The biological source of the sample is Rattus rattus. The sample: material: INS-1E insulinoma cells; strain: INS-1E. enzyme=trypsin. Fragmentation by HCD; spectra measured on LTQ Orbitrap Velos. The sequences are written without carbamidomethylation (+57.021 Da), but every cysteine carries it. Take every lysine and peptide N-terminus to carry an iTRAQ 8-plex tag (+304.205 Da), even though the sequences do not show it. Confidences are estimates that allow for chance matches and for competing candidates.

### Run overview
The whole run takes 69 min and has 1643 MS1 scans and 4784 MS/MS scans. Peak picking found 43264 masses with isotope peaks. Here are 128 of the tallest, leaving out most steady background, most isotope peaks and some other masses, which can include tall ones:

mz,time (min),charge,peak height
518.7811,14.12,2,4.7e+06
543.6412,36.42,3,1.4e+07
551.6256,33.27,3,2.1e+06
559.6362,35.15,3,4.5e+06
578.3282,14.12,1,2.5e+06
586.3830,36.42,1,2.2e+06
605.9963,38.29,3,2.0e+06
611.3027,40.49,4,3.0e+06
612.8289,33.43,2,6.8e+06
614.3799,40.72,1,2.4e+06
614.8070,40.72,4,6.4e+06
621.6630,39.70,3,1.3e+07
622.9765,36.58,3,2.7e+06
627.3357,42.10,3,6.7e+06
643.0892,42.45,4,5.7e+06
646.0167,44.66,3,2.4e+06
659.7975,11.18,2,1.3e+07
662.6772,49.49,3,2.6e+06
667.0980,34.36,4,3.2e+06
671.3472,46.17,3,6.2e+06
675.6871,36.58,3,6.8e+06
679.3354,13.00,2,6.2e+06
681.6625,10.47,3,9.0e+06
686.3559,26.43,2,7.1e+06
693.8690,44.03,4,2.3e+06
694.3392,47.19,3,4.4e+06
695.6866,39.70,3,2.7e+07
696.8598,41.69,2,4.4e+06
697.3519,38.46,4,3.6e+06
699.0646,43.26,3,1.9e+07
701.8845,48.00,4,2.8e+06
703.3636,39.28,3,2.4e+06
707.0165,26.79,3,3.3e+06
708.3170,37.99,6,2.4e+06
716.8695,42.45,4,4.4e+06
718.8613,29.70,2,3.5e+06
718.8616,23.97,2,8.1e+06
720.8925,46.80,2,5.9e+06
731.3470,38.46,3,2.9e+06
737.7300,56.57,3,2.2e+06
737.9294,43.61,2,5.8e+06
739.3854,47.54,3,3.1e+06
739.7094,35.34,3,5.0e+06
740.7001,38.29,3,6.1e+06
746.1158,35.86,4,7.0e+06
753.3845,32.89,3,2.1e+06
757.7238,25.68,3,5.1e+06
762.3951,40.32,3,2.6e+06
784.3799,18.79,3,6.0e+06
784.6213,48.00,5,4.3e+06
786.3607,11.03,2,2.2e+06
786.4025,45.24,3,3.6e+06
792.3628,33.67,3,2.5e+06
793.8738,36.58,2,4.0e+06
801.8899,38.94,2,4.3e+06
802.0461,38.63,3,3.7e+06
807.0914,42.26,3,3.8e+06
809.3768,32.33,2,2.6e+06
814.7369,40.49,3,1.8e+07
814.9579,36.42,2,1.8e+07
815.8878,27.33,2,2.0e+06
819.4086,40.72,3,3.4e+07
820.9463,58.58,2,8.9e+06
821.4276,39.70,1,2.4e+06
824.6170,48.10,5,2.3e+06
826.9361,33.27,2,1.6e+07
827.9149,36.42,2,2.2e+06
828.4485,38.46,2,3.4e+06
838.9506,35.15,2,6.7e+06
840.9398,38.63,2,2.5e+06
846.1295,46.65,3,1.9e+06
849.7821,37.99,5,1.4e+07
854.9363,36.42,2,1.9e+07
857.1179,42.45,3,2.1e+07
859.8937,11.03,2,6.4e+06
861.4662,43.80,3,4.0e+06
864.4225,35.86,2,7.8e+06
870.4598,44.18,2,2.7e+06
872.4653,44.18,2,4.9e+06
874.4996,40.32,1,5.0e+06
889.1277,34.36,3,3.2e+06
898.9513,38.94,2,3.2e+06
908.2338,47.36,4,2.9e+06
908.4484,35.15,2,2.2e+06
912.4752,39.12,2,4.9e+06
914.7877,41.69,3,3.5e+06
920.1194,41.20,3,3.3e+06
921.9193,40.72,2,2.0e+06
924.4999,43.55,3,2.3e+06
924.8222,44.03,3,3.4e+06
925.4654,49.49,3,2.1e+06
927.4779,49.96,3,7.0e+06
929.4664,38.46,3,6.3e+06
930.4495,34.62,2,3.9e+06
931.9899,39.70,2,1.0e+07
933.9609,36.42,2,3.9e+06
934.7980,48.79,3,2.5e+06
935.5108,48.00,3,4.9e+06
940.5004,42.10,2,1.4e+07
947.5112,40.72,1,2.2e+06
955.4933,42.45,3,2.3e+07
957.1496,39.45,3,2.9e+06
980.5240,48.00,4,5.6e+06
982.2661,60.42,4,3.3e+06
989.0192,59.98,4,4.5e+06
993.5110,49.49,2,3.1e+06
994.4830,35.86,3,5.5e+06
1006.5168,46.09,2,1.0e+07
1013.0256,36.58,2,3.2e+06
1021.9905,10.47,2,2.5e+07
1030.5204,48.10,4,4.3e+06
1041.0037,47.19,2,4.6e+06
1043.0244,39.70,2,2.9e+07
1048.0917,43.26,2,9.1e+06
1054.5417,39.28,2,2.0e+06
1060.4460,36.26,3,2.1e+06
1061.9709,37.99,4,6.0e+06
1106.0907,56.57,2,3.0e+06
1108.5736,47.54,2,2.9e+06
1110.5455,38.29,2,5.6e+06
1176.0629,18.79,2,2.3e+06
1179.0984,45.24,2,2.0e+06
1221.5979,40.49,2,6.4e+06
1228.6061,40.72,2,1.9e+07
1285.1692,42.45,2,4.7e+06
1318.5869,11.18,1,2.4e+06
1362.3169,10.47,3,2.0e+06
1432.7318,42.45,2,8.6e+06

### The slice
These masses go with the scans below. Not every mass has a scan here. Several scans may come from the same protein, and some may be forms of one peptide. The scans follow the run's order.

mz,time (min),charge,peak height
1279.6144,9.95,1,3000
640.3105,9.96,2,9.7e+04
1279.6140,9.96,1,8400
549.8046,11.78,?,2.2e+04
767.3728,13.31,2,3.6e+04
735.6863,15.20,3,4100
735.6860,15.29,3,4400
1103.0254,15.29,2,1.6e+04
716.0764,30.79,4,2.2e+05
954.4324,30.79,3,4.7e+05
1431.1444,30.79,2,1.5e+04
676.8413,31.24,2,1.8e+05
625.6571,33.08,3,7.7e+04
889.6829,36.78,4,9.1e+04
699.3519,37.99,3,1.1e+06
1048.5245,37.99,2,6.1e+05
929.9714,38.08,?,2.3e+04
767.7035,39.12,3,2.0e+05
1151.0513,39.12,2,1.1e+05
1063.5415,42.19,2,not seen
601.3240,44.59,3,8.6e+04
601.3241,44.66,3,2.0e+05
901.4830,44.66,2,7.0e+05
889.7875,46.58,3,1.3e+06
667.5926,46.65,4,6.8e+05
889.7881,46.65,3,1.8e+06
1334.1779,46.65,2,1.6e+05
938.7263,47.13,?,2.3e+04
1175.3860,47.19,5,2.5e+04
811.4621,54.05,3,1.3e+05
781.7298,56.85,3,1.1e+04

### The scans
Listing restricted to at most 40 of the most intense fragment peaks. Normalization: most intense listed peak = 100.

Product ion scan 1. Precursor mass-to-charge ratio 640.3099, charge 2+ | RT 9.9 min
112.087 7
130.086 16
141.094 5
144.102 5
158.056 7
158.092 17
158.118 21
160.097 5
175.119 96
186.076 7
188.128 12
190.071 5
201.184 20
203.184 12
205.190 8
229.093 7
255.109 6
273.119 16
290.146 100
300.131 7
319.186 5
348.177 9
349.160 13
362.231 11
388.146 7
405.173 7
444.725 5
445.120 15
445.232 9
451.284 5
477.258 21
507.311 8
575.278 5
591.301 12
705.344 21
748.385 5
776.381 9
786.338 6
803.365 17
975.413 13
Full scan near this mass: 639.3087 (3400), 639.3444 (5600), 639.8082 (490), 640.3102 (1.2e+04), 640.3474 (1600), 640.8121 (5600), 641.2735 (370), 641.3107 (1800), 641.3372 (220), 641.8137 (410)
Sequence: GDNNAVDDR
How sure: 0.99
Source protein: Signal peptidase complex catalytic subunit SEC11A (Sec11a, P42667, Rattus norvegicus)
Peak labels:
112.087 7 imm R-NH3
130.086 16 none
141.094 5 none
144.102 5 none
158.056 7 none
158.092 17 y1-NH3
158.118 21 none
160.097 5 none
175.119 96 y1
186.076 7 none
188.128 12 none
190.071 5 none
201.184 20 none
203.184 12 none
205.190 8 none
229.093 7 internal-NN
255.109 6 none
273.119 16 y2-NH3
290.146 100 y2
300.131 7 internal-NNA
319.186 5 none
348.177 9 none
349.160 13 none
362.231 11 b1
388.146 7 y3-NH3
405.173 7 y3
444.725 5 none
445.120 15 none
445.232 9 none
451.284 5 none
477.258 21 b2
507.311 8 none
575.278 5 y5
591.301 12 b3
705.344 21 b4
748.385 5 a5
776.381 9 b5
786.338 6 y7-NH3
803.365 17 y7
975.413 13 none

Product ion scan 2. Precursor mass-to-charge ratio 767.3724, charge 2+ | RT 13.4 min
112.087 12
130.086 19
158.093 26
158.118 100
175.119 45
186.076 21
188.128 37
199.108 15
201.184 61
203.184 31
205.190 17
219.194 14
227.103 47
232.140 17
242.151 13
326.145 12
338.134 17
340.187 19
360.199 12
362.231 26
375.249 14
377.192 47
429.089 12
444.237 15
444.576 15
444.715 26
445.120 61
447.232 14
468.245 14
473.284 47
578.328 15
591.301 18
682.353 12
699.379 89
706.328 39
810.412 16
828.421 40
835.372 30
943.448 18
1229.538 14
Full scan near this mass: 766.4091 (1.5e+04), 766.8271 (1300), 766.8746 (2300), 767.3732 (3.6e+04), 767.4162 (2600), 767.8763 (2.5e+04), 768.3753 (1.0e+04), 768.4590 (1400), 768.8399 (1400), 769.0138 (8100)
Sequence: GGGDDEPELQGR
How sure: 0.99
Source protein: Uncharacterized protein C9orf40 homolog (Q66H24, Rattus norvegicus)
Peak labels:
112.087 12 imm R-NH3
130.086 19 none
158.093 26 y1-NH3
158.118 100 none
175.119 45 y1
186.076 21 none
188.128 37 none
199.108 15 none
201.184 61 none
203.184 31 none
205.190 17 none
219.194 14 none
227.103 47 none
232.140 17 y2
242.151 13 none
326.145 12 none
338.134 17 none
340.187 19 internal-PEL
360.199 12 y3
362.231 26 b1
375.249 14 none
377.192 47 none
429.089 12 none
444.237 15 none
444.576 15 none
444.715 26 none
445.120 61 none
447.232 14 none
468.245 14 internal-PELQ
473.284 47 y4
578.328 15 none
591.301 18 b4
682.353 12 y6-NH3
699.379 89 y6
706.328 39 b5
810.412 16 y7-H2O
828.421 40 y7
835.372 30 b6
943.448 18 y8
1229.538 14 none

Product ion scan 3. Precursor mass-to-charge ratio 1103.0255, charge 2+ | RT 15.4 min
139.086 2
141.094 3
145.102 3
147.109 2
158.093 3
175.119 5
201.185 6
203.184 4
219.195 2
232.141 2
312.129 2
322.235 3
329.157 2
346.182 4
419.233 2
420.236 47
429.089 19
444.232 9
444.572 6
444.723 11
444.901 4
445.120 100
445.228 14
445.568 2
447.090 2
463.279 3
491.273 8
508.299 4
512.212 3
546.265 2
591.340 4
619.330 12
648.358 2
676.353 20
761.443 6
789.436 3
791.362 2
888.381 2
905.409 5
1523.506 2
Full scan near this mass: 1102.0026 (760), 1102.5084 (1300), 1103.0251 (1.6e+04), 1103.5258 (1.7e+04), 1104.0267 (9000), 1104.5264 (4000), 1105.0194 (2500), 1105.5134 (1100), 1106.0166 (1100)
Sequence: DAQGLPGAGGGDNSGTAENGR
How sure: 0.99
Source protein: R3H domain containing 2 (R3hdm2, A0A0G2K4E8, Rattus norvegicus)
Peak labels:
139.086 2 none
141.094 3 none
145.102 3 none
147.109 2 none
158.093 3 y1-NH3
175.119 5 y1
201.185 6 none
203.184 4 none
219.195 2 none
232.141 2 y2
312.129 2 none
322.235 3 none
329.157 2 y3-NH3
346.182 4 y3
419.233 2 none
420.236 47 b1
429.089 19 none
444.232 9 none
444.572 6 none
444.723 11 none
444.901 4 none
445.120 100 none
445.228 14 none
445.568 2 none
447.090 2 none
463.279 3 a2
491.273 8 b2
508.299 4 none
512.212 3 none
546.265 2 y5
591.340 4 a3
619.330 12 b3
648.358 2 a4
676.353 20 b4
761.443 6 a5
789.436 3 b5
791.362 2 y8
888.381 2 y9-NH3
905.409 5 y9
1523.506 2 none

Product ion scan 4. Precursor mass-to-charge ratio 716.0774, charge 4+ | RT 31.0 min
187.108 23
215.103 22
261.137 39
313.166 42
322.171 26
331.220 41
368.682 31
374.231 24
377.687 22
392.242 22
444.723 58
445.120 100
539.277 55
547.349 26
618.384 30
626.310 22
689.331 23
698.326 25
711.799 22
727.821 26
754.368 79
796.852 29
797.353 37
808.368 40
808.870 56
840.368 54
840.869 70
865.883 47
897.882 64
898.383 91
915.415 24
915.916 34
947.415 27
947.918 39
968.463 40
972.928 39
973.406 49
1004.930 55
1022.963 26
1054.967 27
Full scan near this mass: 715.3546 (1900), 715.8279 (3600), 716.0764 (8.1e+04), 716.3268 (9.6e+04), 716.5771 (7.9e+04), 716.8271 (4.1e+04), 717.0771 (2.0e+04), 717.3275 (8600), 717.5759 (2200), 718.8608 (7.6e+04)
Sequence: SM(+15.99)SQVDVDSGIENM(+15.99)EVDENDRR
How sure: 0.99
Source protein: Ubiquitin conjugation factor E4 (Ube4b, A0A8I6GAW9, Rattus norvegicus)
Peak labels:
187.108 23 none
215.103 22 none
261.137 39 none
313.166 42 none
322.171 26 none
331.220 41 y2
368.682 31 none
374.231 24 none
377.687 22 none
392.242 22 b1
444.723 58 none
445.120 100 none
539.277 55 b2
547.349 26 none
618.384 30 none
626.310 22 b3
689.331 23 y5
698.326 25 none
711.799 22 y11++
727.821 26 none
754.368 79 b4
796.852 29 y13++
797.353 37 y13++ 13C
808.368 40 y14-CH4SO++
808.870 56 y14-CH4SO++ 13C
840.368 54 y14++
840.869 70 y14++ 13C
865.883 47 y15-CH4SO++
897.882 64 y15++
898.383 91 y15++ 13C
915.415 24 y16-CH4SO++
915.916 34 y16-CH4SO++ 13C
947.415 27 y16++
947.918 39 y16++ 13C
968.463 40 b6
972.928 39 y17-CH4SO++
973.406 49 none
1004.930 55 y17++
1022.963 26 none
1054.967 27 none

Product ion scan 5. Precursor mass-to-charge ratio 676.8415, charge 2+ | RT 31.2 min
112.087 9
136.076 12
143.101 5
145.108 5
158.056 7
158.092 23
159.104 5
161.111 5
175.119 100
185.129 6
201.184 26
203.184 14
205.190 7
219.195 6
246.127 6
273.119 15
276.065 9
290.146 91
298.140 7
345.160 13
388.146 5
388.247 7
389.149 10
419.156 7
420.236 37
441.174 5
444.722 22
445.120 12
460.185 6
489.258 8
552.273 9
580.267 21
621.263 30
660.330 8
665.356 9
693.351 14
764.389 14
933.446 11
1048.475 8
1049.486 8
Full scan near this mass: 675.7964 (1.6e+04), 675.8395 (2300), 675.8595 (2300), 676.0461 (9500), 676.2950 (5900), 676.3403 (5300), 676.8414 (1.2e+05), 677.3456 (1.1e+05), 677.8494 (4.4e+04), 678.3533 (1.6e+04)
Sequence: N(+0.98)CLALADDR
How sure: 0.99
Source protein: Core histone macro-H2A.1 (Macroh2a1, Q02874, Rattus norvegicus)
Peak labels:
112.087 9 imm R-NH3
136.076 12 none
143.101 5 none
145.108 5 none
158.056 7 none
158.092 23 y1-NH3
159.104 5 none
161.111 5 none
175.119 100 y1
185.129 6 internal-LA
201.184 26 none
203.184 14 none
205.190 7 none
219.195 6 none
246.127 6 none
273.119 15 y2-NH3
276.065 9 none
290.146 91 y2
298.140 7 none
345.160 13 internal-CLA
388.146 5 y3-NH3
388.247 7 none
389.149 10 none
419.156 7 none
420.236 37 b1
441.174 5 none
444.722 22 none
445.120 12 none
460.185 6 none
489.258 8 none
552.273 9 a2
580.267 21 b2
621.263 30 none
660.330 8 y6
665.356 9 a3
693.351 14 b3
764.389 14 b4
933.446 11 y8
1048.475 8 none
1049.486 8 none

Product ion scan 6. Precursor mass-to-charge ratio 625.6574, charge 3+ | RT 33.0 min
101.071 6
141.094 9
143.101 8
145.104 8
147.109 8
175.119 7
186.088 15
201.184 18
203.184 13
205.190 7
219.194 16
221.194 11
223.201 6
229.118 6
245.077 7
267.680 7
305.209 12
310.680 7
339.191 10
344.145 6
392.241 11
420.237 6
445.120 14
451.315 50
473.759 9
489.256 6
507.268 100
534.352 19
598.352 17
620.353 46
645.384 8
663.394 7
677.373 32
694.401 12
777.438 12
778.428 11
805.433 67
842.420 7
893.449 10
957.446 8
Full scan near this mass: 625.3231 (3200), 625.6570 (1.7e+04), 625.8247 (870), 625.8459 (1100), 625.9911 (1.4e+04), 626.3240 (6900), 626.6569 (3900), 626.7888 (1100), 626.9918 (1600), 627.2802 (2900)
Sequence: SDLGQLDDEM(+15.99)K
How sure: 0.99
Source protein: Microtubule-actin cross-linking factor 1 (Macf1, D3ZHV2, Rattus norvegicus)
Peak labels:
101.071 6 imm Q
141.094 9 none
143.101 8 none
145.104 8 none
147.109 8 none
175.119 7 none
186.088 15 internal-GQ
201.184 18 none
203.184 13 none
205.190 7 none
219.194 16 none
221.194 11 none
223.201 6 none
229.118 6 internal-DL
245.077 7 internal-DE
267.680 7 none
305.209 12 intact tag
310.680 7 none
339.191 10 none
344.145 6 internal-LDD
392.241 11 b1
420.237 6 none
445.120 14 none
451.315 50 y1
473.759 9 none
489.256 6 b2-H2O
507.268 100 b2
534.352 19 y2-CH4SO
598.352 17 y2
620.353 46 b3
645.384 8 none
663.394 7 y3-CH4SO
677.373 32 b4
694.401 12 none
777.438 12 a5
778.428 11 y4-CH4SO
805.433 67 b5
842.420 7 y4
893.449 10 y5-CH4SO
957.446 8 y5

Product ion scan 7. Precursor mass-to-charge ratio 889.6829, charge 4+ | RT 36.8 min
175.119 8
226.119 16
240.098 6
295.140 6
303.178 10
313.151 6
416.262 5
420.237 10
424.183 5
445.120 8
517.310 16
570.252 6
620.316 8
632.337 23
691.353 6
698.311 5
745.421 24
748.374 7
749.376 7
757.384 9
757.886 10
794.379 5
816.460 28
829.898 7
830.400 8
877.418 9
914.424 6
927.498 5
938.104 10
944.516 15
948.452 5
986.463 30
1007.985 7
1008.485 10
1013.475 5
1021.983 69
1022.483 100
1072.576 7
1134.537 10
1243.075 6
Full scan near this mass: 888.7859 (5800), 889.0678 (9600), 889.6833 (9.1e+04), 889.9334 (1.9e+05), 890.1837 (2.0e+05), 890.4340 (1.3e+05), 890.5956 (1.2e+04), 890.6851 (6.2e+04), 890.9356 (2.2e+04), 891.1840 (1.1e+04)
Sequence: DAEAGEAEEQPRAPSEAPQSEQQALDTLQR
How sure: 0.99
Source protein: Nuclear factor NF-kappa-B p100 subunit (Nfkb2, A0A8I6G6F3, Rattus norvegicus)
Peak labels:
175.119 8 y1
226.119 16 internal-QP
240.098 6 none
295.140 6 internal-PQS-H2O
303.178 10 y2
313.151 6 internal-PQS
416.262 5 y3
420.237 10 b1
424.183 5 none
445.120 8 none
517.310 16 y4
570.252 6 internal-PQSEQ
620.316 8 b3
632.337 23 y5
691.353 6 b4
698.311 5 internal-PQSEQQ
745.421 24 y6
748.374 7 b5
749.376 7 none
757.384 9 y13++
757.886 10 y13++ 13C
794.379 5 b12++
816.460 28 y7
829.898 7 b13++
830.400 8 b13++ 13C
877.418 9 b6
914.424 6 none
927.498 5 y8-NH3
938.104 10 none
944.516 15 y8
948.452 5 b7
986.463 30 b16++
1007.985 7 none
1008.485 10 none
1013.475 5 b17-NH3++
1021.983 69 b17++
1022.483 100 y28+++
1072.576 7 y9
1134.537 10 b19++
1243.075 6 none

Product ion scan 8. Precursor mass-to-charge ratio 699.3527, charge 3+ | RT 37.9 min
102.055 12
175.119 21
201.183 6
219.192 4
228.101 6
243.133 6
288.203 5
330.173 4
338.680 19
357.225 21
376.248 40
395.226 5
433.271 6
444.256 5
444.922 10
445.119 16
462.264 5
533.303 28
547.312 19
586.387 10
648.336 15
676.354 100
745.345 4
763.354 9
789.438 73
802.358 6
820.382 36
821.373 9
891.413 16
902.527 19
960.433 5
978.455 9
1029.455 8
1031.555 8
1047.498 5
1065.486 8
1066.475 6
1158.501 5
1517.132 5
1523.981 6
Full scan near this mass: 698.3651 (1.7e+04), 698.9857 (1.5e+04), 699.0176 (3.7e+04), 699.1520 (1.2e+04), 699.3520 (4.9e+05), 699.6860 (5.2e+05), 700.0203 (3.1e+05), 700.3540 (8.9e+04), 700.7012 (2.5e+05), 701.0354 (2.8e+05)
Sequence: AGNELLESSAGDDASSLR
How sure: 0.99
Source protein: Microtubule-actin cross-linking factor 1 (Macf1, D3ZHV2, Rattus norvegicus)
Peak labels:
102.055 12 imm E
175.119 21 y1
201.183 6 none
219.192 4 none
228.101 6 none
243.133 6 internal-EL
288.203 5 y2
330.173 4 none
338.680 19 none
357.225 21 y3-H2O
376.248 40 b1
395.226 5 none
433.271 6 b2
444.256 5 y4-H2O
444.922 10 none
445.119 16 none
462.264 5 y4
533.303 28 y5
547.312 19 b3
586.387 10 none
648.336 15 y6
676.354 100 b4
745.345 4 y7-H2O
763.354 9 y7
789.438 73 b5
802.358 6 y8-H2O
820.382 36 y8
821.373 9 y8 13C
891.413 16 y9
902.527 19 b6
960.433 5 y10-H2O
978.455 9 y10
1029.455 8 none
1031.555 8 b7
1047.498 5 none
1065.486 8 y11
1066.475 6 y11 13C
1158.501 5 none
1517.132 5 none
1523.981 6 none

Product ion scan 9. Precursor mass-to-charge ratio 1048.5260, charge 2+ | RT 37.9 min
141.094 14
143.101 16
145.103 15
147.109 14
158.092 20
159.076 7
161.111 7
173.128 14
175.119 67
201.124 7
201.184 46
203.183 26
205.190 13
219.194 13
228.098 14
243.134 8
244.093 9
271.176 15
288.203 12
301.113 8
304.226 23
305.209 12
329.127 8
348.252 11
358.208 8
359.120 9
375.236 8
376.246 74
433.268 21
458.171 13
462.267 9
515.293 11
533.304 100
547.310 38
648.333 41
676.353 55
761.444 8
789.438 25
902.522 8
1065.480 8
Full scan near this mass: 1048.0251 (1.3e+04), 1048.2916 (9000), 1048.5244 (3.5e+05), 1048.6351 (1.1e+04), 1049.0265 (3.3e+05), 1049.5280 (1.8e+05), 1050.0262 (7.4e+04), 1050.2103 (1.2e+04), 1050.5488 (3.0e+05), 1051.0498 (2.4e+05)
Same neutral mass as scan 8, in a different charge state and at about the same time. Recurring here: scan 8's b5, b6, y1, y2, y4, y5, y6 and y11.
Sequence: AGNELLESSAGDDASSLR
How sure: 0.99
Source protein: Microtubule-actin cross-linking factor 1 (Macf1, D3ZHV2, Rattus norvegicus)
Peak labels:
141.094 14 none
143.101 16 none
145.103 15 none
147.109 14 none
158.092 20 y1-NH3
159.076 7 internal-SA
161.111 7 none
173.128 14 internal-SL-CO
175.119 67 y1
201.124 7 internal-SL
201.184 46 none
203.183 26 none
205.190 13 none
219.194 13 none
228.098 14 none
243.134 8 internal-EL
244.093 9 internal-NE
271.176 15 y2-NH3
288.203 12 y2
301.113 8 internal-GNE
304.226 23 none
305.209 12 intact tag
329.127 8 none
348.252 11 a1
358.208 8 y3-NH3
359.120 9 internal-AGDD
375.236 8 y3
376.246 74 b1
433.268 21 b2
458.171 13 none
462.267 9 y4
515.293 11 y5-H2O
533.304 100 y5
547.310 38 b3
648.333 41 y6
676.353 55 b4
761.444 8 a5
789.438 25 b5
902.522 8 b6
1065.480 8 y11

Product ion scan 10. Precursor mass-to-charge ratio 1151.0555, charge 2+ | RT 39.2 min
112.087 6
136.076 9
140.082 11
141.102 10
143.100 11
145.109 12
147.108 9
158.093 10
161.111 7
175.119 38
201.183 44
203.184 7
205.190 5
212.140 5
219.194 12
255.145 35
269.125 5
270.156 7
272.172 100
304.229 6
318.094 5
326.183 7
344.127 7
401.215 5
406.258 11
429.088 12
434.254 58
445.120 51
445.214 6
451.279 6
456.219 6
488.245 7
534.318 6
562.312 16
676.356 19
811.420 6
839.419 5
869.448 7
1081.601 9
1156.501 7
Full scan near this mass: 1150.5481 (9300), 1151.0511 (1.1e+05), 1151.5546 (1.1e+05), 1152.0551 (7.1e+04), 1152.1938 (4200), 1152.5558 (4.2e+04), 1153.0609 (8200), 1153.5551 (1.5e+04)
Sequence: EQNYSDDVLANM(+15.99)ISEPR
How sure: 0.99
Source protein: Amyloid-beta precursor protein (App, P08592, Rattus norvegicus)
Peak labels:
112.087 6 imm R-NH3
136.076 9 imm Y
140.082 11 none
141.102 10 none
143.100 11 none
145.109 12 none
147.108 9 none
158.093 10 y1-NH3
161.111 7 none
175.119 38 y1
201.183 44 none
203.184 7 none
205.190 5 none
212.140 5 none
219.194 12 none
255.145 35 y2-NH3
269.125 5 none
270.156 7 none
272.172 100 y2
304.229 6 none
318.094 5 internal-SDD
326.183 7 none
344.127 7 none
401.215 5 y3
406.258 11 a1
429.088 12 none
434.254 58 b1
445.120 51 none
445.214 6 none
451.279 6 none
456.219 6 none
488.245 7 y4
534.318 6 a2
562.312 16 b2
676.356 19 b3
811.420 6 a4
839.419 5 b4
869.448 7 y8-CH4SO
1081.601 9 y10-CH4SO
1156.501 7 b7

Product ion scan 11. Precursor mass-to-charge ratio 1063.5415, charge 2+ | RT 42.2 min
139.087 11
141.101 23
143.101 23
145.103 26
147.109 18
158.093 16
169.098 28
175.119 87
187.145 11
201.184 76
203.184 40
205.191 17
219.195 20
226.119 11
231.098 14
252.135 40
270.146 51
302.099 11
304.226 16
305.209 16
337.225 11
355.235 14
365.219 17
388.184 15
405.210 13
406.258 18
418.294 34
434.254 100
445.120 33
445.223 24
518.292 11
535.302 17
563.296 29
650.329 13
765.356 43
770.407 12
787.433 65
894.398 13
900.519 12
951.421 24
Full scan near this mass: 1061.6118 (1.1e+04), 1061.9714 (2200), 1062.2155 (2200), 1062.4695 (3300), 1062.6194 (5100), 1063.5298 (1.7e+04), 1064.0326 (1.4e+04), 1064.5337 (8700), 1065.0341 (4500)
Sequence: EESDEGFQIPATITER
How sure: 0.90
Source protein: Serine/threonine-protein kinase DCLK1 (Dclk1, A0A8I5ZWQ8, Rattus norvegicus)
Peak labels:
139.087 11 none
141.101 23 internal-PA-CO
143.101 23 none
145.103 26 none
147.109 18 none
158.093 16 y1-NH3
169.098 28 internal-PA
175.119 87 y1
187.145 11 none
201.184 76 none
203.184 40 none
205.191 17 none
219.195 20 none
226.119 11 none
231.098 14 internal-TE
252.135 40 internal-PAT-H2O
270.146 51 internal-PAT
302.099 11 internal-DEG
304.226 16 none
305.209 16 intact tag
337.225 11 none
355.235 14 none
365.219 17 none
388.184 15 y3-NH3
405.210 13 y3
406.258 18 a1
418.294 34 none
434.254 100 b1
445.120 33 none
445.223 24 internal-TITE
518.292 11 y4
535.302 17 a2
563.296 29 b2
650.329 13 b3
765.356 43 b4
770.407 12 y7-NH3
787.433 65 y7
894.398 13 b5
900.519 12 y8
951.421 24 b6

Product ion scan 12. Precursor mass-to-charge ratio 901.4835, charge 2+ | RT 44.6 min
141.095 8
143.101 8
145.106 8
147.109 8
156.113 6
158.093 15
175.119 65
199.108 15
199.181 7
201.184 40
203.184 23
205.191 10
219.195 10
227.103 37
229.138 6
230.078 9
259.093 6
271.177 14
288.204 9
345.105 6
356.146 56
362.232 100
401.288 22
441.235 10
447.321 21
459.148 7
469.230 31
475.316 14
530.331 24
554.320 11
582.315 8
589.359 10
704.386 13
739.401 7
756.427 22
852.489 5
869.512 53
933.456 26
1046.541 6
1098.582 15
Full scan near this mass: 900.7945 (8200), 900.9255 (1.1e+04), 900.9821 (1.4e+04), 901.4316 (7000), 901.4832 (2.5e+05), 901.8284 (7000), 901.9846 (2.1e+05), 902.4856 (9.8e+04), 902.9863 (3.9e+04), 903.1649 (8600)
Sequence: GINDGGDLPEELLR
How sure: 0.99
Source protein: Cytohesin-1 (Cyth1, P97694, Rattus norvegicus)
Peak labels:
141.095 8 none
143.101 8 none
145.106 8 none
147.109 8 none
156.113 6 none
158.093 15 y1-NH3
175.119 65 y1
199.108 15 internal-PE-CO
199.181 7 none
201.184 40 none
203.184 23 none
205.191 10 none
219.195 10 none
227.103 37 internal-PE
229.138 6 none
230.078 9 internal-ND
259.093 6 internal-EE
271.177 14 y2-NH3
288.204 9 y2
345.105 6 internal-DGGD
356.146 56 internal-PEE
362.232 100 b1
401.288 22 y3
441.235 10 none
447.321 21 a2
459.148 7 none
469.230 31 internal-LPEE
475.316 14 b2
530.331 24 y4
554.320 11 none
582.315 8 internal-PEELL
589.359 10 b3
704.386 13 b4
739.401 7 y6-NH3
756.427 22 y6
852.489 5 y7-NH3
869.512 53 y7
933.456 26 b7
1046.541 6 b8
1098.582 15 y10

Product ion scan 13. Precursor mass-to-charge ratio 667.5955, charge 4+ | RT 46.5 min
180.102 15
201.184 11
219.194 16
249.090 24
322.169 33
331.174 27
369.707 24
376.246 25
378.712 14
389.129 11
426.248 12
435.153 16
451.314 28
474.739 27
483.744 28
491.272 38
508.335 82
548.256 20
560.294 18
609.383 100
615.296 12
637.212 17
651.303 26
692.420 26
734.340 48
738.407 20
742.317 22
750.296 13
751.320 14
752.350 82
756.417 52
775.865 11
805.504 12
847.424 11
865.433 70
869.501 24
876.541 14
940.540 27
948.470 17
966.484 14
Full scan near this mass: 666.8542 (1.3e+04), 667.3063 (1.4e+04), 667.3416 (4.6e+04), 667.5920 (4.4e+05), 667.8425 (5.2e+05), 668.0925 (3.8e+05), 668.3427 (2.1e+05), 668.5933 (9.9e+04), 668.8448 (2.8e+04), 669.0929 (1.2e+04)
Sequence: ADCTITM(+15.99)ADSDLLALM(+15.99)TGK
How sure: 0.99
Source protein: Sterol carrier protein 2 (Scp2, P11915, Rattus norvegicus)
Peak labels:
180.102 15 none
201.184 11 none
219.194 16 none
249.090 24 internal-TM(+15.99)
322.169 33 none
331.174 27 none
369.707 24 y4-H2O++
376.246 25 b1
378.712 14 y4++
389.129 11 internal-ADSD
426.248 12 y5-H2O++
435.153 16 internal-TM(+15.99)AD
451.314 28 y1
474.739 27 none
483.744 28 none
491.272 38 b2
508.335 82 y2
548.256 20 none
560.294 18 none
609.383 100 y3
615.296 12 none
637.212 17 none
651.303 26 b3
692.420 26 y4-CH4SO
734.340 48 b4-H2O
738.407 20 y4-H2O
742.317 22 none
750.296 13 none
751.320 14 none
752.350 82 b4
756.417 52 y4
775.865 11 none
805.504 12 y5-CH4SO
847.424 11 b5-H2O
865.433 70 b5
869.501 24 y5
876.541 14 y6-CH4SO
940.540 27 y6
948.470 17 b6-H2O
966.484 14 b6

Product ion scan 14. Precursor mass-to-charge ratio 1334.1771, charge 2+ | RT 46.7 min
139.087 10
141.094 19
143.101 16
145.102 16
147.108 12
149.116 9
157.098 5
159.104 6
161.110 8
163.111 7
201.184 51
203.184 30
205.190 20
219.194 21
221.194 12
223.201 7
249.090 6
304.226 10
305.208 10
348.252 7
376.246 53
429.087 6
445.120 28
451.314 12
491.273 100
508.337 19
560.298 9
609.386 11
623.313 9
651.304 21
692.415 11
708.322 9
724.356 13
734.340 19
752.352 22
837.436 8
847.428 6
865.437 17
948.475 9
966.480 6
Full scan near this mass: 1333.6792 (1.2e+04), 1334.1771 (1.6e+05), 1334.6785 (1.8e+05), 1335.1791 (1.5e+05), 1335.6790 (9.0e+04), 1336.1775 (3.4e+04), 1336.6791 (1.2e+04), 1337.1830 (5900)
The same neutral mass as scan 13, at another charge and at about the same time. Shared peaks include that scan's b2, b3, b4, b5, b6, y1, y2 and y3.
Sequence: ADCTITM(+15.99)ADSDLLALM(+15.99)TGK
How sure: 0.99
Source protein: Sterol carrier protein 2 (Scp2, P11915, Rattus norvegicus)
Peak labels:
139.087 10 none
141.094 19 none
143.101 16 none
145.102 16 none
147.108 12 none
149.116 9 none
157.098 5 none
159.104 6 none
161.110 8 none
163.111 7 none
201.184 51 none
203.184 30 none
205.190 20 none
219.194 21 none
221.194 12 none
223.201 7 none
249.090 6 internal-TM(+15.99)
304.226 10 none
305.208 10 intact tag
348.252 7 a1
376.246 53 b1
429.087 6 none
445.120 28 none
451.314 12 y1
491.273 100 b2
508.337 19 y2
560.298 9 none
609.386 11 y3
623.313 9 a3
651.304 21 b3
692.415 11 y4-CH4SO
708.322 9 none
724.356 13 a4
734.340 19 b4-H2O
752.352 22 b4
837.436 8 a5
847.428 6 b5-H2O
865.437 17 b5
948.475 9 b6-H2O
966.480 6 b6

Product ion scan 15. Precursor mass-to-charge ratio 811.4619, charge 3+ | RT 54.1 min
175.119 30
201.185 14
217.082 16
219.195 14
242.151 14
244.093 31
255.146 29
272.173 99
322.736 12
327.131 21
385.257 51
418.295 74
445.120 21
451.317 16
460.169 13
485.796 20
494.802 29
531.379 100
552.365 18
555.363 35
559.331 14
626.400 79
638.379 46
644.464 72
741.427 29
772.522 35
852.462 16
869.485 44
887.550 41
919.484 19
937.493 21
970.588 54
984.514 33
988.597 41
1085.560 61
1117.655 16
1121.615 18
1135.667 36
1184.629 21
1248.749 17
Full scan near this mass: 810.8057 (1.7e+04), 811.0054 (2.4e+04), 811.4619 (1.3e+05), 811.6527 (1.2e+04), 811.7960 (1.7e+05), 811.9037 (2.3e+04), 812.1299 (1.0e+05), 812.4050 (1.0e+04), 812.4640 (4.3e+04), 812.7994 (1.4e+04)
Sequence: LLLQDTFLVTDQDAGLLPR
How sure: 0.99
Source protein: Triple functional domain protein (Trio, F1M0Z1, Rattus norvegicus)
Peak labels:
175.119 30 y1
201.185 14 none
217.082 16 internal-DT
219.195 14 none
242.151 14 internal-LQ
244.093 31 internal-QD
255.146 29 y2-NH3
272.173 99 y2
322.736 12 none
327.131 21 none
385.257 51 y3
418.295 74 b1
445.120 21 none
451.317 16 none
460.169 13 internal-TDQD
485.796 20 none
494.802 29 none
531.379 100 b2
552.365 18 none
555.363 35 y5
559.331 14 none
626.400 79 y6
638.379 46 none
644.464 72 b3
741.427 29 y7
772.522 35 b4
852.462 16 y8-NH3
869.485 44 y8
887.550 41 b5
919.484 19 none
937.493 21 none
970.588 54 b6-H2O
984.514 33 y9
988.597 41 b6
1085.560 61 y10
1117.655 16 b7-H2O
1121.615 18 none
1135.667 36 b7
1184.629 21 y11
1248.749 17 b8

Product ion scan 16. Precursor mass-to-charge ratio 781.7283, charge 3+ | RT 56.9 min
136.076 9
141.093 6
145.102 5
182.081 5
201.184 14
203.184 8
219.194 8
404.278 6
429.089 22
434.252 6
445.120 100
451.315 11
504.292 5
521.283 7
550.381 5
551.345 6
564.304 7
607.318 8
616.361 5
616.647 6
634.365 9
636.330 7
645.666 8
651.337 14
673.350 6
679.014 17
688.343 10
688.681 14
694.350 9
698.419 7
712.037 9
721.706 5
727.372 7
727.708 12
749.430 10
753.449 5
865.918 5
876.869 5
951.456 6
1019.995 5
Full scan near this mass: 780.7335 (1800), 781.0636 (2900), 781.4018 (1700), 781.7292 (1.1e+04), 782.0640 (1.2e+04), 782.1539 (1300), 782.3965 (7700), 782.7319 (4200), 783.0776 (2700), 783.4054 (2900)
Sequence: no peptide assigned

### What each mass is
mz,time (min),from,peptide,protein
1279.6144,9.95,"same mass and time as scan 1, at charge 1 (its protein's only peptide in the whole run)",GDNNAVDDR,Sec11a (rests on one peptide)
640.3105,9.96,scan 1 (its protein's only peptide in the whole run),GDNNAVDDR,Sec11a (rests on one peptide)
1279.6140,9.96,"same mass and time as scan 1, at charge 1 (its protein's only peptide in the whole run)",GDNNAVDDR,Sec11a (rests on one peptide)
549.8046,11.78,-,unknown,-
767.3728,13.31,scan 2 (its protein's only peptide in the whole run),GGGDDEPELQGR,Uncharacterized protein C9orf40 homolog (Q66H24) (rests on one peptide)
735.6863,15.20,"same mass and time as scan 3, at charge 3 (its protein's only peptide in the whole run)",DAQGLPGAGGGDNSGTAENGR,R3hdm2 (rests on one peptide)
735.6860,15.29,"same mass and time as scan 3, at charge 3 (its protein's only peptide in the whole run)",DAQGLPGAGGGDNSGTAENGR,R3hdm2 (rests on one peptide)
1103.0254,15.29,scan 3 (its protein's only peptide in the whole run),DAQGLPGAGGGDNSGTAENGR,R3hdm2 (rests on one peptide)
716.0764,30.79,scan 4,SM(+15.99)SQVDVDSGIENM(+15.99)EVDENDRR,Ube4b
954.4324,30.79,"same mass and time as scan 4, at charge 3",SM(+15.99)SQVDVDSGIENM(+15.99)EVDENDRR,Ube4b
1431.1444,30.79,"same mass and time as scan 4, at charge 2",SM(+15.99)SQVDVDSGIENM(+15.99)EVDENDRR,Ube4b
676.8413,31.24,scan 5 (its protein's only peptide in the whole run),N(+0.98)CLALADDR,Macroh2a1 (rests on one peptide)
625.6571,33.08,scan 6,SDLGQLDDEM(+15.99)K,Macf1
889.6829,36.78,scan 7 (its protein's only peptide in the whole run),DAEAGEAEEQPRAPSEAPQSEQQALDTLQR,Nfkb2 (rests on one peptide)
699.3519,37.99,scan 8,AGNELLESSAGDDASSLR,Macf1
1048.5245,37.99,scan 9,AGNELLESSAGDDASSLR,Macf1
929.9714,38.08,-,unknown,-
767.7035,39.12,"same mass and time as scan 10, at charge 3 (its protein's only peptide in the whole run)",EQNYSDDVLANM(+15.99)ISEPR,App (rests on one peptide)
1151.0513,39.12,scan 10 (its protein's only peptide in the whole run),EQNYSDDVLANM(+15.99)ISEPR,App (rests on one peptide)
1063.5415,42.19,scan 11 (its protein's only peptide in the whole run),EESDEGFQIPATITER,Dclk1 (rests on one peptide)
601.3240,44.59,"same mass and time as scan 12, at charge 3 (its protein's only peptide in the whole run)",GINDGGDLPEELLR,Cyth1 (rests on one peptide)
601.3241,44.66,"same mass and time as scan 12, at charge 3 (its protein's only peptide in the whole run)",GINDGGDLPEELLR,Cyth1 (rests on one peptide)
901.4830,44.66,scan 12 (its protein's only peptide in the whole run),GINDGGDLPEELLR,Cyth1 (rests on one peptide)
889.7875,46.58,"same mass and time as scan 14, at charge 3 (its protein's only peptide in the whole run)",ADCTITM(+15.99)ADSDLLALM(+15.99)TGK,Scp2 (rests on one peptide)
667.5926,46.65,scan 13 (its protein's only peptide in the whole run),ADCTITM(+15.99)ADSDLLALM(+15.99)TGK,Scp2 (rests on one peptide)
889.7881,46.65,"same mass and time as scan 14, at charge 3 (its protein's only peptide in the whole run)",ADCTITM(+15.99)ADSDLLALM(+15.99)TGK,Scp2 (rests on one peptide)
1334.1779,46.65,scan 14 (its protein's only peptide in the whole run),ADCTITM(+15.99)ADSDLLALM(+15.99)TGK,Scp2 (rests on one peptide)
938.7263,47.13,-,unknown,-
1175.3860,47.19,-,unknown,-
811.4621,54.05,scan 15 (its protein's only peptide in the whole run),LLLQDTFLVTDQDAGLLPR,Trio (rests on one peptide)
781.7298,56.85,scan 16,unknown,-

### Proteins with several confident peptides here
- Scans 6, 8 and 9: 2 peptides of Microtubule-actin cross-linking factor 1 (Macf1, D3ZHV2, Rattus norvegicus). These scans cover residues 2669-2679 and 4328-4345 of its 5430 residues.